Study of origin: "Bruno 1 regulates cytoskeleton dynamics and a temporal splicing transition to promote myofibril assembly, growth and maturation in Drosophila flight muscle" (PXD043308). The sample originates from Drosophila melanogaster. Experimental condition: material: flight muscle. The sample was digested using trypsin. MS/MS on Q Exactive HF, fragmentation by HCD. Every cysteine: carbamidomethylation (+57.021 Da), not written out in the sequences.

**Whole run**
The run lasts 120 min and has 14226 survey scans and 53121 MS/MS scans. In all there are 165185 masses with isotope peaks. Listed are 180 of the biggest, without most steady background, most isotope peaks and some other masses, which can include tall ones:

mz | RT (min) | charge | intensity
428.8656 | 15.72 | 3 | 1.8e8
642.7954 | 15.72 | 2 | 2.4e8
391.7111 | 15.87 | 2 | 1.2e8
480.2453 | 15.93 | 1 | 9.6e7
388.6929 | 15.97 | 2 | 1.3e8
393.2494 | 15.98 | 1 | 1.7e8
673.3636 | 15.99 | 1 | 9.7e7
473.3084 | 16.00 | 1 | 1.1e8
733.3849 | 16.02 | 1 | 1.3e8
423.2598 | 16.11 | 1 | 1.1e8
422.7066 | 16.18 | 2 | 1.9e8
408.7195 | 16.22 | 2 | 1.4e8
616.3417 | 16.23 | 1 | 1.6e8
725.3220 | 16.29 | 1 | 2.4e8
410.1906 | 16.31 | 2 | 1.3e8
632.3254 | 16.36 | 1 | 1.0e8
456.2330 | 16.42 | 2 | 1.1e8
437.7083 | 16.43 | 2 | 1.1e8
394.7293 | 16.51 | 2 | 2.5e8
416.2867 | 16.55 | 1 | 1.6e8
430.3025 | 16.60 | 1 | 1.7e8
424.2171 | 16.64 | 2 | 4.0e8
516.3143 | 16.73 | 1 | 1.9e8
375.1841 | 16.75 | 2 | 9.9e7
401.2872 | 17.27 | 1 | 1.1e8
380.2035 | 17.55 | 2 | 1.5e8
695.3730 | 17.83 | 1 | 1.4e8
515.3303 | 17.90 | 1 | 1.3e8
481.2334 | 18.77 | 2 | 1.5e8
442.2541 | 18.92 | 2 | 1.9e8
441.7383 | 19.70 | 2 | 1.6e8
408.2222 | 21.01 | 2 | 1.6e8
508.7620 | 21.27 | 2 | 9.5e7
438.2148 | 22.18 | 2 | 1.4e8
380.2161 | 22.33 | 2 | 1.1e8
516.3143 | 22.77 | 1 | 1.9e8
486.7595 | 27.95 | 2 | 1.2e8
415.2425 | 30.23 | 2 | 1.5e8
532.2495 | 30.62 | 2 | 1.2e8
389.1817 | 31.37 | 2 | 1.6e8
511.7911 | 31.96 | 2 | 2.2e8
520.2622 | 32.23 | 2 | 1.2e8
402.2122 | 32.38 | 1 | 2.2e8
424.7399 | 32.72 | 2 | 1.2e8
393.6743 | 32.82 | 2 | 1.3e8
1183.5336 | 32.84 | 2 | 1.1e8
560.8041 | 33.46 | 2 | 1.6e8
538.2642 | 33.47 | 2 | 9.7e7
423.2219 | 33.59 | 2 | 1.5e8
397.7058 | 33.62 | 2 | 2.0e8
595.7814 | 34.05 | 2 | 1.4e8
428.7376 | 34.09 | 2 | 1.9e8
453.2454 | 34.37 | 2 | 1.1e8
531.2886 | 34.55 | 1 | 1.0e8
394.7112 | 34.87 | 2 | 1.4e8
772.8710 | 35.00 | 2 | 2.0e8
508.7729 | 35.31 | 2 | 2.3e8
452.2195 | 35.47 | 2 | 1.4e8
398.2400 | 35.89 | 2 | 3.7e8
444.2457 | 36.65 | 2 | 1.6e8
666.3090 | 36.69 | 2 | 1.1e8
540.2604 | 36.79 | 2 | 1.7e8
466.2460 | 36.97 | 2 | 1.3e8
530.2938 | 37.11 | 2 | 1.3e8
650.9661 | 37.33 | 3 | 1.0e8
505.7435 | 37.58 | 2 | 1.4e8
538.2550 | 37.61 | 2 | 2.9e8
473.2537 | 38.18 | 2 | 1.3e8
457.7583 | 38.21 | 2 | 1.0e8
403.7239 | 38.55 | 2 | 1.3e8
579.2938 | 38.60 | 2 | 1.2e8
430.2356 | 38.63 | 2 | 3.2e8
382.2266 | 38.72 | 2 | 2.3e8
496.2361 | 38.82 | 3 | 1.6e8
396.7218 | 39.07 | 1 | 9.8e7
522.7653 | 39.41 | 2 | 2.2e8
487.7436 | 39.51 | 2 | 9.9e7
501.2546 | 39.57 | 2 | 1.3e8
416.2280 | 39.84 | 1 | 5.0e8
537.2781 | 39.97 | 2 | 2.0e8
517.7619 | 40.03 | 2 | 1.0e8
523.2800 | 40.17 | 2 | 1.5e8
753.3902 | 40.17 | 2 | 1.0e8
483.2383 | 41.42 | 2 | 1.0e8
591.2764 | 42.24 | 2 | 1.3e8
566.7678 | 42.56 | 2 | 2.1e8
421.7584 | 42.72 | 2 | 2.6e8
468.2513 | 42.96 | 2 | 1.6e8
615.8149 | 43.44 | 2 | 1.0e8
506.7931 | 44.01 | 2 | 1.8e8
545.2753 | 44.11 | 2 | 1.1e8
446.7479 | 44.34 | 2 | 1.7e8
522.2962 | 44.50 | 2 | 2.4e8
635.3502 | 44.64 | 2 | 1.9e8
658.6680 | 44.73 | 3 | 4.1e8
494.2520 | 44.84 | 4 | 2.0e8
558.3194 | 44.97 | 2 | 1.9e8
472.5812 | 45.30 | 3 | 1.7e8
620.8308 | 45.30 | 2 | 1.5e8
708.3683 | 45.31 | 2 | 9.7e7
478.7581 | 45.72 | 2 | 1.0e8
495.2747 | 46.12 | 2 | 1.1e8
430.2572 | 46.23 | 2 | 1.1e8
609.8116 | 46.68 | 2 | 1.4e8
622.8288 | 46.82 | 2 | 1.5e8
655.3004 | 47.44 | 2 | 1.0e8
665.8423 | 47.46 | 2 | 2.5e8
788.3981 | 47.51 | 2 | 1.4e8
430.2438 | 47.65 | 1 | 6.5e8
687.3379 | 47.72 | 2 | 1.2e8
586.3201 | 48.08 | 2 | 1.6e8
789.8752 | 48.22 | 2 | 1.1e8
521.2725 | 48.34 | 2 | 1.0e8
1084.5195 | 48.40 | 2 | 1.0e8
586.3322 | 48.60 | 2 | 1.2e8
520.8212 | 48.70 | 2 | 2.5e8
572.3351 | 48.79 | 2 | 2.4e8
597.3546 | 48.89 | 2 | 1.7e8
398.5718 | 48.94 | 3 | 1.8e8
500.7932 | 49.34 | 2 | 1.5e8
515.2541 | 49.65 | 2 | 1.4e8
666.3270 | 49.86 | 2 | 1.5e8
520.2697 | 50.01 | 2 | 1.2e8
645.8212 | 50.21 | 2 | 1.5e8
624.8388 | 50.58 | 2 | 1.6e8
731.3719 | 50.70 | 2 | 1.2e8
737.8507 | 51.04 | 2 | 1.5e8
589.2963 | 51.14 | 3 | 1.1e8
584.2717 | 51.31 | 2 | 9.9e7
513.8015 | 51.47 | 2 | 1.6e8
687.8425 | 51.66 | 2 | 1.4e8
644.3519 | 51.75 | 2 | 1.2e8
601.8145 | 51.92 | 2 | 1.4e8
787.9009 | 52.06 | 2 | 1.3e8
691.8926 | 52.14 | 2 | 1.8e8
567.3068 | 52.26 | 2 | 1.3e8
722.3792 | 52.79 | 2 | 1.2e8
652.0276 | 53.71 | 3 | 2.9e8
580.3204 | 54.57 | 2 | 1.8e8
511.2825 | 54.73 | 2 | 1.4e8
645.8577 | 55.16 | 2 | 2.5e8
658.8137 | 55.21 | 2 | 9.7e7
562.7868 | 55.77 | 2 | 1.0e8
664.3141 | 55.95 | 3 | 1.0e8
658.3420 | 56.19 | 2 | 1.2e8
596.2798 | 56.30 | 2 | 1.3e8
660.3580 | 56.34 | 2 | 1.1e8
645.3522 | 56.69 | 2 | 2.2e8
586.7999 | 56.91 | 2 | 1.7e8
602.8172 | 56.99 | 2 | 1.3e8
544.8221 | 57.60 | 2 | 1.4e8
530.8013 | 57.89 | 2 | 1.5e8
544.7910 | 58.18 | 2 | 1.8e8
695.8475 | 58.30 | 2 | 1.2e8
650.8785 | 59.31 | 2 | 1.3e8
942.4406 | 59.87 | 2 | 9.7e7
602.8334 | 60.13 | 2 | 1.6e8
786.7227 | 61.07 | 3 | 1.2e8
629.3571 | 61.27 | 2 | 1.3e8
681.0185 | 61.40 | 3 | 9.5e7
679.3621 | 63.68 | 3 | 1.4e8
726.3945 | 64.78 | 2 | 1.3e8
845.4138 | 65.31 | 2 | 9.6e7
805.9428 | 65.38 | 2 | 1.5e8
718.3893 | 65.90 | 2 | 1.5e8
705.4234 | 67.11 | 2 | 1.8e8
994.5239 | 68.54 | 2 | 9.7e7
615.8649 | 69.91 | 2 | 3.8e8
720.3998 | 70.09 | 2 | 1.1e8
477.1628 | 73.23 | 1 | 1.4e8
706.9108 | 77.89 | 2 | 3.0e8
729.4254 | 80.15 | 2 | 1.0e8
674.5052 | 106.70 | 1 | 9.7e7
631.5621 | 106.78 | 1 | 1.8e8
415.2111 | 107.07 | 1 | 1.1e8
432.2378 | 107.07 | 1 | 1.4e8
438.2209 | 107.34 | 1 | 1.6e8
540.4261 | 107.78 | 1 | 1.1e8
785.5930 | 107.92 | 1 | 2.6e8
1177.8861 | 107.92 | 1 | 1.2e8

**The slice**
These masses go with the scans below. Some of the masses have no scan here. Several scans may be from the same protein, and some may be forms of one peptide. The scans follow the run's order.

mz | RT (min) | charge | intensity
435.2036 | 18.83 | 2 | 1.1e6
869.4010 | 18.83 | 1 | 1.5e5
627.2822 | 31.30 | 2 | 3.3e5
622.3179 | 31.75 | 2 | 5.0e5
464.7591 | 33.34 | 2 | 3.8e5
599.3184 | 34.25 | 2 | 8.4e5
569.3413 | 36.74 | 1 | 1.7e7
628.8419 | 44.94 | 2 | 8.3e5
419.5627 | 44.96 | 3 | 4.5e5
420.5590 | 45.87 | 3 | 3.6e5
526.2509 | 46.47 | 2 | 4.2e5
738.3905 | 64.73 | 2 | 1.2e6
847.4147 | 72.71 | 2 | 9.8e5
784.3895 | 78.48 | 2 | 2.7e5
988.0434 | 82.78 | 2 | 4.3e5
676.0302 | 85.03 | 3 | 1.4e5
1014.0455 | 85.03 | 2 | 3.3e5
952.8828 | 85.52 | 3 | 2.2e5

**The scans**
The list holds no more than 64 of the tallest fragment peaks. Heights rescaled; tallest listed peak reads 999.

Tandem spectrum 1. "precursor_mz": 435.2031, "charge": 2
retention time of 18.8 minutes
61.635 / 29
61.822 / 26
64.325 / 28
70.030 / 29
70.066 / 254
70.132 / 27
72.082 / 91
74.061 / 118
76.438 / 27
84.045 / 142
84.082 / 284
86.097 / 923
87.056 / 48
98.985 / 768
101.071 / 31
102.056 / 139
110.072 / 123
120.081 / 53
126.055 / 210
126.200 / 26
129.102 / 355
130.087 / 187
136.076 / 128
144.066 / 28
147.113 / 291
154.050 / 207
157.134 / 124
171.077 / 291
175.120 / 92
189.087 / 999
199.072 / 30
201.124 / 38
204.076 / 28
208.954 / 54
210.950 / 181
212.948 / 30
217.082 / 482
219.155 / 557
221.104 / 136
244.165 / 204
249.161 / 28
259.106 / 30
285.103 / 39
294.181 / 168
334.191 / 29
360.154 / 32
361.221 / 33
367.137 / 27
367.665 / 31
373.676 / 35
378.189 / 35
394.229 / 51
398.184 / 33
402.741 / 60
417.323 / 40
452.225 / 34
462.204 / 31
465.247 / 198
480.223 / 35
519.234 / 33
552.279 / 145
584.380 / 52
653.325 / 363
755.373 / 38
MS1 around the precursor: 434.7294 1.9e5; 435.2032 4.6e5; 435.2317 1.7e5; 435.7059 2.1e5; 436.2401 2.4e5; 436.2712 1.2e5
Identified fragments: 74.061 is imm T; 84.045 is imm E-H2O; 84.082 is imm K-NH3; 87.056 is imm N; 102.056 is imm E; 120.081 is imm F; 129.102 is y1-H2O; 130.087 is y1-NH3; 147.113 is y1; 189.087 is a2; 199.072 is b2-H2O; 217.082 is b2; 259.106 is SGN internal; 294.181 is y2; 360.154 is TSGN internal; 465.247 is y4; 552.279 is y5; 653.325 is y6
Call: SETSGNFK
Probability correct: 0.99
Protein: Annexin B11 (AnxB11, Q9VXG4)

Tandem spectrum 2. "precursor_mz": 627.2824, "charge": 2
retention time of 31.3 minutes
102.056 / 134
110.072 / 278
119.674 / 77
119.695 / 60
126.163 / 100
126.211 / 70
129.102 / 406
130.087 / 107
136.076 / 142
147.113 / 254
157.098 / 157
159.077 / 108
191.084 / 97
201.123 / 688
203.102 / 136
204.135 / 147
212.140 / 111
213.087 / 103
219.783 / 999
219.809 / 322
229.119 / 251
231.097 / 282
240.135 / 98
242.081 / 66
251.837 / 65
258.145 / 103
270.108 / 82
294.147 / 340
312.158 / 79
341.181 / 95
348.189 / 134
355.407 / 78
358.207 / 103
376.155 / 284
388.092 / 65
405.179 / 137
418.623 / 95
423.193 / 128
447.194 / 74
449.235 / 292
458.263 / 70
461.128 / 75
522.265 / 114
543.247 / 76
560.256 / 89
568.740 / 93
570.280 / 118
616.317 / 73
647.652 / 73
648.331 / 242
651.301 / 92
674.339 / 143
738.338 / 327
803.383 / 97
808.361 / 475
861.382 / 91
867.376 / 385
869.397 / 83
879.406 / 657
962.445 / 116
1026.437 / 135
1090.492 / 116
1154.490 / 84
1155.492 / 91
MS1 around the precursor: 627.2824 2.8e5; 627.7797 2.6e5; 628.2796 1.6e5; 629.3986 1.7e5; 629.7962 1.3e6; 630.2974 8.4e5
Identified fragments: 102.056 is imm E; 129.102 is a2; 130.087 is y1-NH3; 147.113 is y1; 157.098 is b2; 240.135 is b3-H2O; 258.145 is b3; 294.147 is y2; 376.155 is VEM(ox) internal; 405.179 is y3-H2O; 423.193 is y3; 458.263 is y4-CH4SO; 522.265 is y4; 568.740 is y10-H2O²⁺; 651.301 is y5; 674.339 is y6-CH4SO; 738.338 is y6; 803.383 is y7-CH4SO; 867.376 is y7; 1090.492 is y10-CH4SO; 1154.490 is y10; 1155.492 is y10 13C
Call: VGTEESEVEM(ox)K
Probability correct: 0.99
Protein: SD02803p (fmt, Q95R81)

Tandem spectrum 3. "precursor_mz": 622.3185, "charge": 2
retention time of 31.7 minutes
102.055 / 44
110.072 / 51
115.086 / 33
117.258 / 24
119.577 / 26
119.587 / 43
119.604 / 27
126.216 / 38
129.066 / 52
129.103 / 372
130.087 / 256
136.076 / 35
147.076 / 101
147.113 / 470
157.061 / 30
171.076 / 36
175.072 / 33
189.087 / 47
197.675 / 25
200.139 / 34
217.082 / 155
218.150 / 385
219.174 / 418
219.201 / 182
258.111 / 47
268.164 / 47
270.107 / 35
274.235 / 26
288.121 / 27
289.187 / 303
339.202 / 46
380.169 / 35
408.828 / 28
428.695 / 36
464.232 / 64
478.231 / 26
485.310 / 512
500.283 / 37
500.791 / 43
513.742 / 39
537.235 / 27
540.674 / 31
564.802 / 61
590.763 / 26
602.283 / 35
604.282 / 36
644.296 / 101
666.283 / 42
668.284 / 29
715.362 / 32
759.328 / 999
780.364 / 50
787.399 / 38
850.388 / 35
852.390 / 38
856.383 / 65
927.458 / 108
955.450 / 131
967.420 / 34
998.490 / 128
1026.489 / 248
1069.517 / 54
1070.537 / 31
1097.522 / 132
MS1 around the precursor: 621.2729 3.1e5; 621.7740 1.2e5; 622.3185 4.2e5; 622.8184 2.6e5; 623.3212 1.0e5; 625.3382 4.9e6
Identified fragments: 102.055 is imm E; 129.103 is y1-H2O; 130.087 is y1-NH3; 147.113 is y1; 200.139 is y2-H2O; 217.082 is a2; 218.150 is y2; 268.164 is PVA internal; 289.187 is y3; 339.202 is PVAA internal; 380.169 is b7²⁺; 428.695 is b8²⁺; 478.231 is b9²⁺; 485.310 is y5; 500.283 is y10²⁺; 513.742 is b10²⁺; 564.802 is y11²⁺; 644.296 is b6; 759.328 is b7; 856.383 is b8; 927.458 is a9; 955.450 is b9; 998.490 is a10; 1026.489 is b10; 1097.522 is b11
Call: DESGRVDPVAAK
Probability correct: 0.98
Protein: Annexin B11 (AnxB11, Q9VXG4)

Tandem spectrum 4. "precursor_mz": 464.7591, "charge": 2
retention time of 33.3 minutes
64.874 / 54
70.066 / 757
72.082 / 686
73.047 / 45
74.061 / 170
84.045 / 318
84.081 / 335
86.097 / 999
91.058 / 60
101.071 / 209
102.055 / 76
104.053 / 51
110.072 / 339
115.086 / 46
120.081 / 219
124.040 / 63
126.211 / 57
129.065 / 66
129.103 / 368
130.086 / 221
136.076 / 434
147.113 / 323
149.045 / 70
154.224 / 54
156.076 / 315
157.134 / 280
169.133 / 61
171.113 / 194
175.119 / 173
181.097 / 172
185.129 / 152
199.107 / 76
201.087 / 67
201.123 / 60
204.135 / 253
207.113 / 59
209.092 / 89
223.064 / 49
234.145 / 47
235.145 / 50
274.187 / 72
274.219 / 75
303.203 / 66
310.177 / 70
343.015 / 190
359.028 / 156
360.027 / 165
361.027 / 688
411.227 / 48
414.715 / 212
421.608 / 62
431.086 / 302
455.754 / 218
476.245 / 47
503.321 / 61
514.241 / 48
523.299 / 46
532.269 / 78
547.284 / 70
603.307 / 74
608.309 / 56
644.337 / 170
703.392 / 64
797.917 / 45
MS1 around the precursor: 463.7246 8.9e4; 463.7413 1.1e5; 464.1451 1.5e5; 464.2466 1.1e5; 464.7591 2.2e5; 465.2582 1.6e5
Identified fragments: 70.066 is imm P; 72.082 is imm V; 84.045 is imm E-H2O; 84.081 is imm K-NH3; 86.097 is imm L/I; 101.071 is a1; 102.055 is imm E; 129.103 is y1-H2O; 130.086 is y1-NH3; 147.113 is y1; 204.135 is y2; 209.092 is b2-NH3; 303.203 is y3; 455.754 is p-H2O²⁺; 503.321 is y5; 608.309 is b6-H2O; 703.392 is y7
Call: QPAESIVGK
Probability correct: 0.99
Protein: SD02803p (fmt, Q95R81)

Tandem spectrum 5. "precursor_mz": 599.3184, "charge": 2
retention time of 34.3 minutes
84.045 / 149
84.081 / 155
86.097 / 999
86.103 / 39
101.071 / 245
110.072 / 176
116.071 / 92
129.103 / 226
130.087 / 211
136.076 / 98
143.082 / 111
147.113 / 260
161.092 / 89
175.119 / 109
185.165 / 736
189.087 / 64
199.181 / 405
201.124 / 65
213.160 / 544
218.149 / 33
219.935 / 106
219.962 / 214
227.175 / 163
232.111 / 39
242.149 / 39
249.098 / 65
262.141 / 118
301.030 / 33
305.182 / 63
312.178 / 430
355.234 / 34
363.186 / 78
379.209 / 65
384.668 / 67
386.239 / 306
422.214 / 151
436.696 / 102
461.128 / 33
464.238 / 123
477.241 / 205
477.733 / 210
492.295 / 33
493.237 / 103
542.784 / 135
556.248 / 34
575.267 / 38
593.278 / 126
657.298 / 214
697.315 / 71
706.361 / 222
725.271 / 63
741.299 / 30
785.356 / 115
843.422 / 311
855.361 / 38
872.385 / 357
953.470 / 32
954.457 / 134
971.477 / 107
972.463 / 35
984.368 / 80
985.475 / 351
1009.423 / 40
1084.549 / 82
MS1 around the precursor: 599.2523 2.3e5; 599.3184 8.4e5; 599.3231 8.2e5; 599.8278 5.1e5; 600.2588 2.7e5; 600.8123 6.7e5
Identified fragments: 84.045 is imm E-H2O; 86.097 is imm L/I; 101.071 is imm Q; 110.072 is imm H; 175.119 is y1; 185.165 is a2; 201.124 is LS internal; 213.160 is b2; 312.178 is y2; 384.668 is y6-NH3²⁺; 436.696 is y7²⁺; 493.237 is y8²⁺; 556.248 is y4; 657.298 is y5; 785.356 is y6; 855.361 is y7-NH3; 872.385 is y7; 985.475 is y8; 1084.549 is y9
Call: LVLSQTEDHR
Probability correct: 0.90
Protein: V-type proton ATPase subunit a (Vha100-2, Q9VE75)
Likely interfering peptide: ILQHLETTDK, charge 2, m/z 599.33; its peaks: 147.113 is y1; 227.175 is b2; 262.141 is y2; 355.234 is b3; 363.186 is y3; 464.238 is y4; 492.295 is b4; 593.278 is y5; 706.361 is y6; 843.422 is y7; 971.477 is y8

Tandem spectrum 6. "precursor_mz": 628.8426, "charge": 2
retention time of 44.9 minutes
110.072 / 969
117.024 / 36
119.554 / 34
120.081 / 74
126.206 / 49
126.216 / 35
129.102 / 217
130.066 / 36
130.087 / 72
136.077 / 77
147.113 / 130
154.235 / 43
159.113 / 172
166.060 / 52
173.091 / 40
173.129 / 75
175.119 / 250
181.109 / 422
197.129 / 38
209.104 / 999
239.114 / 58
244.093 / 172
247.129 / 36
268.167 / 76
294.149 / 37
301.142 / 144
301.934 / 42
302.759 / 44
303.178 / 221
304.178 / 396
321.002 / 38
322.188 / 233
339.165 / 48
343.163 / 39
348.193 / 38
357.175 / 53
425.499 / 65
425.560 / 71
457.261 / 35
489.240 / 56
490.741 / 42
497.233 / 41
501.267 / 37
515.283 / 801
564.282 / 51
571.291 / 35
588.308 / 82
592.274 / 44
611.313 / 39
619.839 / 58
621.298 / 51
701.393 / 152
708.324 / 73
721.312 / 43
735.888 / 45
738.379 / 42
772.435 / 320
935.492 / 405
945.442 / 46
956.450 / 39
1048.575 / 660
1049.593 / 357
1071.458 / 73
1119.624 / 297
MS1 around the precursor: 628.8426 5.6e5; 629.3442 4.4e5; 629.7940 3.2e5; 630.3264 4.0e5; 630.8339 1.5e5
Identified fragments: 110.072 is imm H; 136.077 is imm Y; 175.119 is y1; 181.109 is a2; 209.104 is b2; 303.178 is y2; 304.178 is b3-H2O; 322.188 is b3; 348.193 is ALY internal; 489.240 is y4; 571.291 is y5-NH3; 588.308 is y5; 619.839 is p-H2O²⁺; 701.393 is y6; 772.435 is y7; 935.492 is y8; 1048.575 is y9; 1119.624 is y10
Call: HALYALVGEQR
Probability correct: 0.99
Protein: Annexin B11 (AnxB11, Q9VXG4)

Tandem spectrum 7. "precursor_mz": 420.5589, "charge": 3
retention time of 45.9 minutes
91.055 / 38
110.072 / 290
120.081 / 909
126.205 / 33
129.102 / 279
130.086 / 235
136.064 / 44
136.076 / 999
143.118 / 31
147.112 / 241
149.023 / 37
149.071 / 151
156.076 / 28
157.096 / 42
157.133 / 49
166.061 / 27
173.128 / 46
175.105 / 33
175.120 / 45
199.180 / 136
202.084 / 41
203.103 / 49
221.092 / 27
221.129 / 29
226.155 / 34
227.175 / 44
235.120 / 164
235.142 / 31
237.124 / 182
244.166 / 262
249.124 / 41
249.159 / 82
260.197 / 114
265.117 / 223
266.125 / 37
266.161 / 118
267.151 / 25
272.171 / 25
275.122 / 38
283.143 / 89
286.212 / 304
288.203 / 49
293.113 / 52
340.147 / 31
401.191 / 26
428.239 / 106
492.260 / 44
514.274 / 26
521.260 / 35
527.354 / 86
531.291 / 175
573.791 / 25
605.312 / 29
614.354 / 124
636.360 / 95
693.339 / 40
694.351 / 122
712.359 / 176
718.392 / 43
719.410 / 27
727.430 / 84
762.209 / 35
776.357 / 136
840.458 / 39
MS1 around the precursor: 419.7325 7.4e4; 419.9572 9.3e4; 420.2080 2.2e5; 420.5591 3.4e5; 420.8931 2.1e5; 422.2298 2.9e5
Identified fragments: 110.072 is imm H; 129.102 is y1-H2O; 130.086 is y1-NH3; 136.076 is imm Y; 147.112 is y1; 249.159 is a2; 260.197 is y2; 266.125 is GAH internal; 492.260 is y9²⁺; 573.791 is y10²⁺; 605.312 is y5; 718.392 is y6
Call: LYGAHLESELK
Probability correct: 0.99
Protein: Annexin B11 (AnxB11, Q9VXG4)

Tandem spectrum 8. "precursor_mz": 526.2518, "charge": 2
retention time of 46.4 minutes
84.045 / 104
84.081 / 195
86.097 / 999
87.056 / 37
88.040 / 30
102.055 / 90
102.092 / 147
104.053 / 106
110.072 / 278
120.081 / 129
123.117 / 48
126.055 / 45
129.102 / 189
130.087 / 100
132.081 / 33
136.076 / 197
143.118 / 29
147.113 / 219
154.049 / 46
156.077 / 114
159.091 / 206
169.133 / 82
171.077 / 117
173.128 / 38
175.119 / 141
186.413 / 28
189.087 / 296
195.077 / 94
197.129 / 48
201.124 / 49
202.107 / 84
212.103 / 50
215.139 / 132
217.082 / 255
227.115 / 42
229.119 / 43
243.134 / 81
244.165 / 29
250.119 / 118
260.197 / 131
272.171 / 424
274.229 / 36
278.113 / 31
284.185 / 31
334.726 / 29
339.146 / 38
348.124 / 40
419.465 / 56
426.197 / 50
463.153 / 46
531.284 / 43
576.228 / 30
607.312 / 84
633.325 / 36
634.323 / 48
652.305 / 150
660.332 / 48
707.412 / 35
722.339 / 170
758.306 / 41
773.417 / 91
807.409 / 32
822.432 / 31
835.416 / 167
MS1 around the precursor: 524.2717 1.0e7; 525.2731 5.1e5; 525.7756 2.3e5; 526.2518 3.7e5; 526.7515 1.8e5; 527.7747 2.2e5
Identified fragments: 84.045 is imm E-H2O; 84.081 is imm K-NH3; 86.097 is imm L/I; 88.040 is imm D; 102.055 is imm E; 104.053 is imm M; 129.102 is y1-H2O; 130.087 is y1-NH3; 147.113 is y1; 189.087 is a2; 217.082 is b2; 260.197 is y2; 348.124 is DMT internal; 463.153 is DMTD internal; 576.228 is b5; 607.312 is y5; 722.339 is y6; 835.416 is y7
Call: SEIDMTDIK
Probability correct: 0.99
Protein: Annexin B11 (AnxB11, Q9VXG4)

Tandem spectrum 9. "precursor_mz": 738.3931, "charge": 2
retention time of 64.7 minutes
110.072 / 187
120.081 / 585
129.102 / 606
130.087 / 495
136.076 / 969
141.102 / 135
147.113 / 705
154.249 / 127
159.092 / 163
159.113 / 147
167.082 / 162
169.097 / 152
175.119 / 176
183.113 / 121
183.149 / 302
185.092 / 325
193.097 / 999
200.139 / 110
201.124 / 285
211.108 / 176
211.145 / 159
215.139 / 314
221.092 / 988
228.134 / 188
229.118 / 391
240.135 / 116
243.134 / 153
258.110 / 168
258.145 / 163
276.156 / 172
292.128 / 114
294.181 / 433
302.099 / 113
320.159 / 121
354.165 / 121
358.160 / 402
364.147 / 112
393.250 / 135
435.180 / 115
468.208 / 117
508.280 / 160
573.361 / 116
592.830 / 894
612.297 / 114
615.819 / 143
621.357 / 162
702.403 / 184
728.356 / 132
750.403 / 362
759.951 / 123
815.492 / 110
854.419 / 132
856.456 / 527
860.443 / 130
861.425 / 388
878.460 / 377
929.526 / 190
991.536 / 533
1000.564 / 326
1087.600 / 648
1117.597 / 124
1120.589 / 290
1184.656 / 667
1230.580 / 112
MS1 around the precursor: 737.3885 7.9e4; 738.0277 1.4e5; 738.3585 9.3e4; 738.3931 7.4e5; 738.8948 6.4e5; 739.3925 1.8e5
Identified fragments: 129.102 is y1-H2O; 130.087 is y1-NH3; 136.076 is imm Y; 141.102 is AP-CO internal; 147.113 is y1; 167.082 is PS-H2O internal; 169.097 is AP internal; 185.092 is PS internal; 193.097 is a2; 200.139 is NI-CO internal; 215.139 is IE-CO internal; 221.092 is b2; 228.134 is NI internal; 243.134 is IE internal; 258.145 is y2-H2O; 276.156 is y2; 292.128 is b3; 573.361 is y5; 592.830 is y11²⁺; 612.297 is PSANIE internal; 702.403 is y6; 815.492 is y7; 929.526 is y8; 1000.564 is y9; 1087.600 is y10; 1184.656 is y11
Call: GYAPSANIEALLEK
Probability correct: 0.99
Protein: SD02803p (fmt, Q95R81)

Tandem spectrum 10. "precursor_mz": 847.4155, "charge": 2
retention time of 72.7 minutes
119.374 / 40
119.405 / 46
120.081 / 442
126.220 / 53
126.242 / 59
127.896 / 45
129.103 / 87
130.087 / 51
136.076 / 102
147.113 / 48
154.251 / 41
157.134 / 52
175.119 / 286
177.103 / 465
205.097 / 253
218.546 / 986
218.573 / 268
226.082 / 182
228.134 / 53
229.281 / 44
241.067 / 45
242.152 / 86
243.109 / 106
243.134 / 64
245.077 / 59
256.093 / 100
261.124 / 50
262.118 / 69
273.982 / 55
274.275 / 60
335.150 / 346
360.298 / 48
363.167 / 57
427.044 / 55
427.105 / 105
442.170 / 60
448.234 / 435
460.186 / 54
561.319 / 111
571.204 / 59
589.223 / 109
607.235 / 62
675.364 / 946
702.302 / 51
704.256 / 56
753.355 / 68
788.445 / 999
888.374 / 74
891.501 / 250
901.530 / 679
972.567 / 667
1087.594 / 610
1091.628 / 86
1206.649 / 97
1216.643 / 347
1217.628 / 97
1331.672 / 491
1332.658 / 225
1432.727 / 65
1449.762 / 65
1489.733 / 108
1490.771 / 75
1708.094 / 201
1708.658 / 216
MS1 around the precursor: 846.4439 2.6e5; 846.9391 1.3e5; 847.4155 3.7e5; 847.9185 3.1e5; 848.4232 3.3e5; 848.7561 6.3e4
Identified fragments: 120.081 is imm F; 175.119 is y1; 177.103 is a2; 205.097 is b2; 228.134 is IN internal; 245.077 is DE internal; 262.118 is b3; 335.150 is y2; 363.167 is b4; 448.234 is y3; 460.186 is b5-H2O; 561.319 is y4; 589.223 is b6-H2O; 607.235 is b6; 675.364 is y5; 704.256 is b7-H2O; 788.445 is y6; 888.374 is b9-H2O; 901.530 is y7; 972.567 is y8; 1087.594 is y9; 1216.643 is y10; 1331.672 is y11; 1489.733 is y13
Call: GFGTDEDALINIICR
Probability correct: 0.99
Protein: Annexin B11 (AnxB11, Q9VXG4)

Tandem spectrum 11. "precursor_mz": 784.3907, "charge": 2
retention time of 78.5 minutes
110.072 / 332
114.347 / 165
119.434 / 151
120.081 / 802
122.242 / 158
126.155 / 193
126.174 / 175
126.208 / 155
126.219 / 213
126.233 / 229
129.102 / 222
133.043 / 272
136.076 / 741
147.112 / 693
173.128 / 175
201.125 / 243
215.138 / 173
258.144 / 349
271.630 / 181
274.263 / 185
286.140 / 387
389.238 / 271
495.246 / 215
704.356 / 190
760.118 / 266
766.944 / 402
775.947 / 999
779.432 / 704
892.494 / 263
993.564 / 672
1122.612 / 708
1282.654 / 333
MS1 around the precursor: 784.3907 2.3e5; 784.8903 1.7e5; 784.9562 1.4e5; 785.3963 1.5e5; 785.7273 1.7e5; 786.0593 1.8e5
Identified fragments: 129.102 is y1-H2O; 133.043 is imm C(cam); 136.076 is imm Y; 147.112 is y1; 215.138 is TI internal; 258.144 is a3; 286.140 is b3; 389.238 is y3; 779.432 is y6; 993.564 is y8; 1122.612 is y9; 1282.654 is y10
Call: DGLCETIYNLLEK
Probability correct: 0.99
Protein: GTPase-GDP dissociation stimulator vimar (vimar, A1Z6S7)

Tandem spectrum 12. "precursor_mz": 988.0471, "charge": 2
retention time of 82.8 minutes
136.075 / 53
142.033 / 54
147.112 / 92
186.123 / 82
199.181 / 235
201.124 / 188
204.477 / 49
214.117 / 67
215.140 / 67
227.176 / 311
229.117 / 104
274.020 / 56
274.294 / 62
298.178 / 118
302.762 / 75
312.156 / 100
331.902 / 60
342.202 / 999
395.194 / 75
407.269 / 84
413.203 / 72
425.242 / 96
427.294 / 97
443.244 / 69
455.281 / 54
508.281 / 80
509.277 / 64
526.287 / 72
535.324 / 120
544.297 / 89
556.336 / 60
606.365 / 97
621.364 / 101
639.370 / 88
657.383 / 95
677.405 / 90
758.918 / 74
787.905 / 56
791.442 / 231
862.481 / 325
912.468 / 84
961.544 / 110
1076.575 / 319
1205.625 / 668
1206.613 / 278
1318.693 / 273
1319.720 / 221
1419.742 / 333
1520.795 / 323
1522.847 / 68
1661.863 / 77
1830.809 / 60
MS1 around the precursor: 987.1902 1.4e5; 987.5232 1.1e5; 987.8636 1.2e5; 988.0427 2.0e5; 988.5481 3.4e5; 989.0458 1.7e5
Identified fragments: 147.112 is y1; 199.181 is a2; 201.124 is LD-CO internal; 215.140 is IT internal; 227.176 is b2; 229.117 is LD internal; 342.202 is b3; 407.269 is y3; 427.294 is a4; 455.281 is b4; 535.324 is y4; 556.336 is b5; 606.365 is y5; 639.370 is b6-H2O; 657.383 is b6; 677.405 is y6; 791.442 is y7; 862.481 is y8; 961.544 is y9; 1076.575 is y10; 1205.625 is y11; 1318.693 is y12; 1419.742 is y13; 1520.795 is y14
Call: LLDITTIEDVANAAQFIK
Probability correct: 0.90
Protein: GTPase-GDP dissociation stimulator vimar (vimar, A1Z6S7)

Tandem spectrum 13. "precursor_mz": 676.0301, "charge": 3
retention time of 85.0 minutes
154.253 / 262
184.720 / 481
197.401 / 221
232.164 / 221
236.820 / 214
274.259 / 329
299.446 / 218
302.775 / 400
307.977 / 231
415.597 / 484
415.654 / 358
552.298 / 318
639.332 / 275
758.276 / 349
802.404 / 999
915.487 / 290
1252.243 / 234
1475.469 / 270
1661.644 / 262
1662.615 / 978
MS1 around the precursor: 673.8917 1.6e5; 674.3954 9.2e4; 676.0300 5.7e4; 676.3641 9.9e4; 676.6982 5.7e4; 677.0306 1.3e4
Identified fragments: 552.298 is y4; 639.332 is y5; 802.404 is y6; 915.487 is y7
Call: LLNDAETLQLLYSYLEK
Probability correct: 0.90
Protein: SD02803p (fmt, Q95R81)

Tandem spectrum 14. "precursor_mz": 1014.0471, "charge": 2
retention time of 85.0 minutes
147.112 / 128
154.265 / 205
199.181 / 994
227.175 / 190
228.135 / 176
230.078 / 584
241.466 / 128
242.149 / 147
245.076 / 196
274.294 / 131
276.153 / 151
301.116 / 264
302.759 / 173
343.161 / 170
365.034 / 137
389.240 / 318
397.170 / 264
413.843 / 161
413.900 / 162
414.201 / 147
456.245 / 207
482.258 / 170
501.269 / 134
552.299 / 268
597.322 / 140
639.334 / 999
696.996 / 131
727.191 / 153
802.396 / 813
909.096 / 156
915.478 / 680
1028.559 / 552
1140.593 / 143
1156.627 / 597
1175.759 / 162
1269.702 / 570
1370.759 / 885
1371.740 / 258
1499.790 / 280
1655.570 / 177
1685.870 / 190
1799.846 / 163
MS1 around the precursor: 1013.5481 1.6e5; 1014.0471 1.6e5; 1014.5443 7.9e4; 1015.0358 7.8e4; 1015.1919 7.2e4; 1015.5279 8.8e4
Identified fragments: 147.112 is y1; 199.181 is a2; 227.175 is b2; 228.135 is LN internal; 230.078 is ND internal; 242.149 is LQ internal; 276.153 is y2; 301.116 is NDA internal; 343.161 is LND internal; 389.240 is y3; 456.245 is b4; 552.299 is y4; 639.334 is y5; 802.396 is y6; 915.478 is y7; 1028.559 is y8; 1156.627 is y9; 1269.702 is y10; 1370.759 is y11; 1499.790 is y12; 1685.870 is y14
Call: LLNDAETLQLLYSYLEK via the M+1 peak
Probability correct: 0.99
Protein: SD02803p (fmt, Q95R81)

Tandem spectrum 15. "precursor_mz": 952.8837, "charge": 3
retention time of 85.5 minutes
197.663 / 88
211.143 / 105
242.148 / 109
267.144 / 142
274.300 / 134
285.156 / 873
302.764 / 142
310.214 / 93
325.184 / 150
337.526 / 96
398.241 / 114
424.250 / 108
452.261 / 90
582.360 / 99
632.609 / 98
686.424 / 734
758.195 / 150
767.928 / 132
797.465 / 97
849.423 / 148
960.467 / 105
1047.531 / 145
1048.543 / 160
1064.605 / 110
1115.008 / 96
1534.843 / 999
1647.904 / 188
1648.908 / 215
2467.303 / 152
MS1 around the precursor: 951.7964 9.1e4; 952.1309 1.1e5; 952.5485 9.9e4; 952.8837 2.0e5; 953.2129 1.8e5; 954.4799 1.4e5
Identified fragments: 211.143 is LP internal; 242.148 is IQ internal; 267.144 is b3-H2O; 285.156 is b3; 398.241 is b4; 686.424 is y6; 767.928 is y13²⁺; 797.465 is y7-NH3; 1064.605 is y9; 1534.843 is y13; 1647.904 is y14; 1648.908 is y14 13C
Call: NAVIQAGLVQTILPMLEIHQPPVVFK via the M+1 peak
Probability correct: 0.60
Lower-ranked matches: none of these (0.40)
Protein: GTPase-GDP dissociation stimulator vimar (vimar, A1Z6S7), if the peptide is right

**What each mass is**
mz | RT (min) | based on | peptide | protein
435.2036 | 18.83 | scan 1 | SETSGNFK | AnxB11
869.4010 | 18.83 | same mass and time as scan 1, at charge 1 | SETSGNFK | AnxB11
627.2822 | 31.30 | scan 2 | VGTEESEVEM(ox)K | fmt
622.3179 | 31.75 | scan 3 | DESGRVDPVAAK | AnxB11
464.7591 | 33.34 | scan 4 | QPAESIVGK | fmt
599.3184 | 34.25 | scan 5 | LVLSQTEDHR | Vha100-2
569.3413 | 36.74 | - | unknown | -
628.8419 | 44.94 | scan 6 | HALYALVGEQR | AnxB11
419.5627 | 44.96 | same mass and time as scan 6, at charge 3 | HALYALVGEQR | AnxB11
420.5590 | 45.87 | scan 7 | LYGAHLESELK | AnxB11
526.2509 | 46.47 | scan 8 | SEIDMTDIK | AnxB11
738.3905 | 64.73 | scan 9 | GYAPSANIEALLEK | fmt
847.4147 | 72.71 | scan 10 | GFGTDEDALINIICR | AnxB11
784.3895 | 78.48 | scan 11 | DGLCETIYNLLEK | vimar
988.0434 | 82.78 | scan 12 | LLDITTIEDVANAAQFIK | vimar
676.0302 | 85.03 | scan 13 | LLNDAETLQLLYSYLEK | fmt
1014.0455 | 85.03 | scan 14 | LLNDAETLQLLYSYLEK via the M+1 peak | fmt
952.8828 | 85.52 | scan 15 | NAVIQAGLVQTILPMLEIHQPPVVFK via the M+1 peak (uncertain) | vimar, if the peptide is right

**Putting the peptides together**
- Scans 1, 3, 6, 7, 8 and 10: 6 peptides of Annexin B11 (AnxB11, Q9VXG4). These scans cover residues 219-233, 321-339, 351-362, 466-474 and 499-509 of its 511 residues.
- Scans 2, 4, 9, 13 and 14: 4 peptides of SD02803p (fmt, Q95R81). These scans cover residues 6-19, 96-112, 450-460 and 846-854 of its 987 residues.
- Scans 11 and 12: 2 peptides of GTPase-GDP dissociation stimulator vimar (vimar, A1Z6S7). These scans cover residues 139-156 and 266-278 of its 635 residues. Scan 15 may belong here too.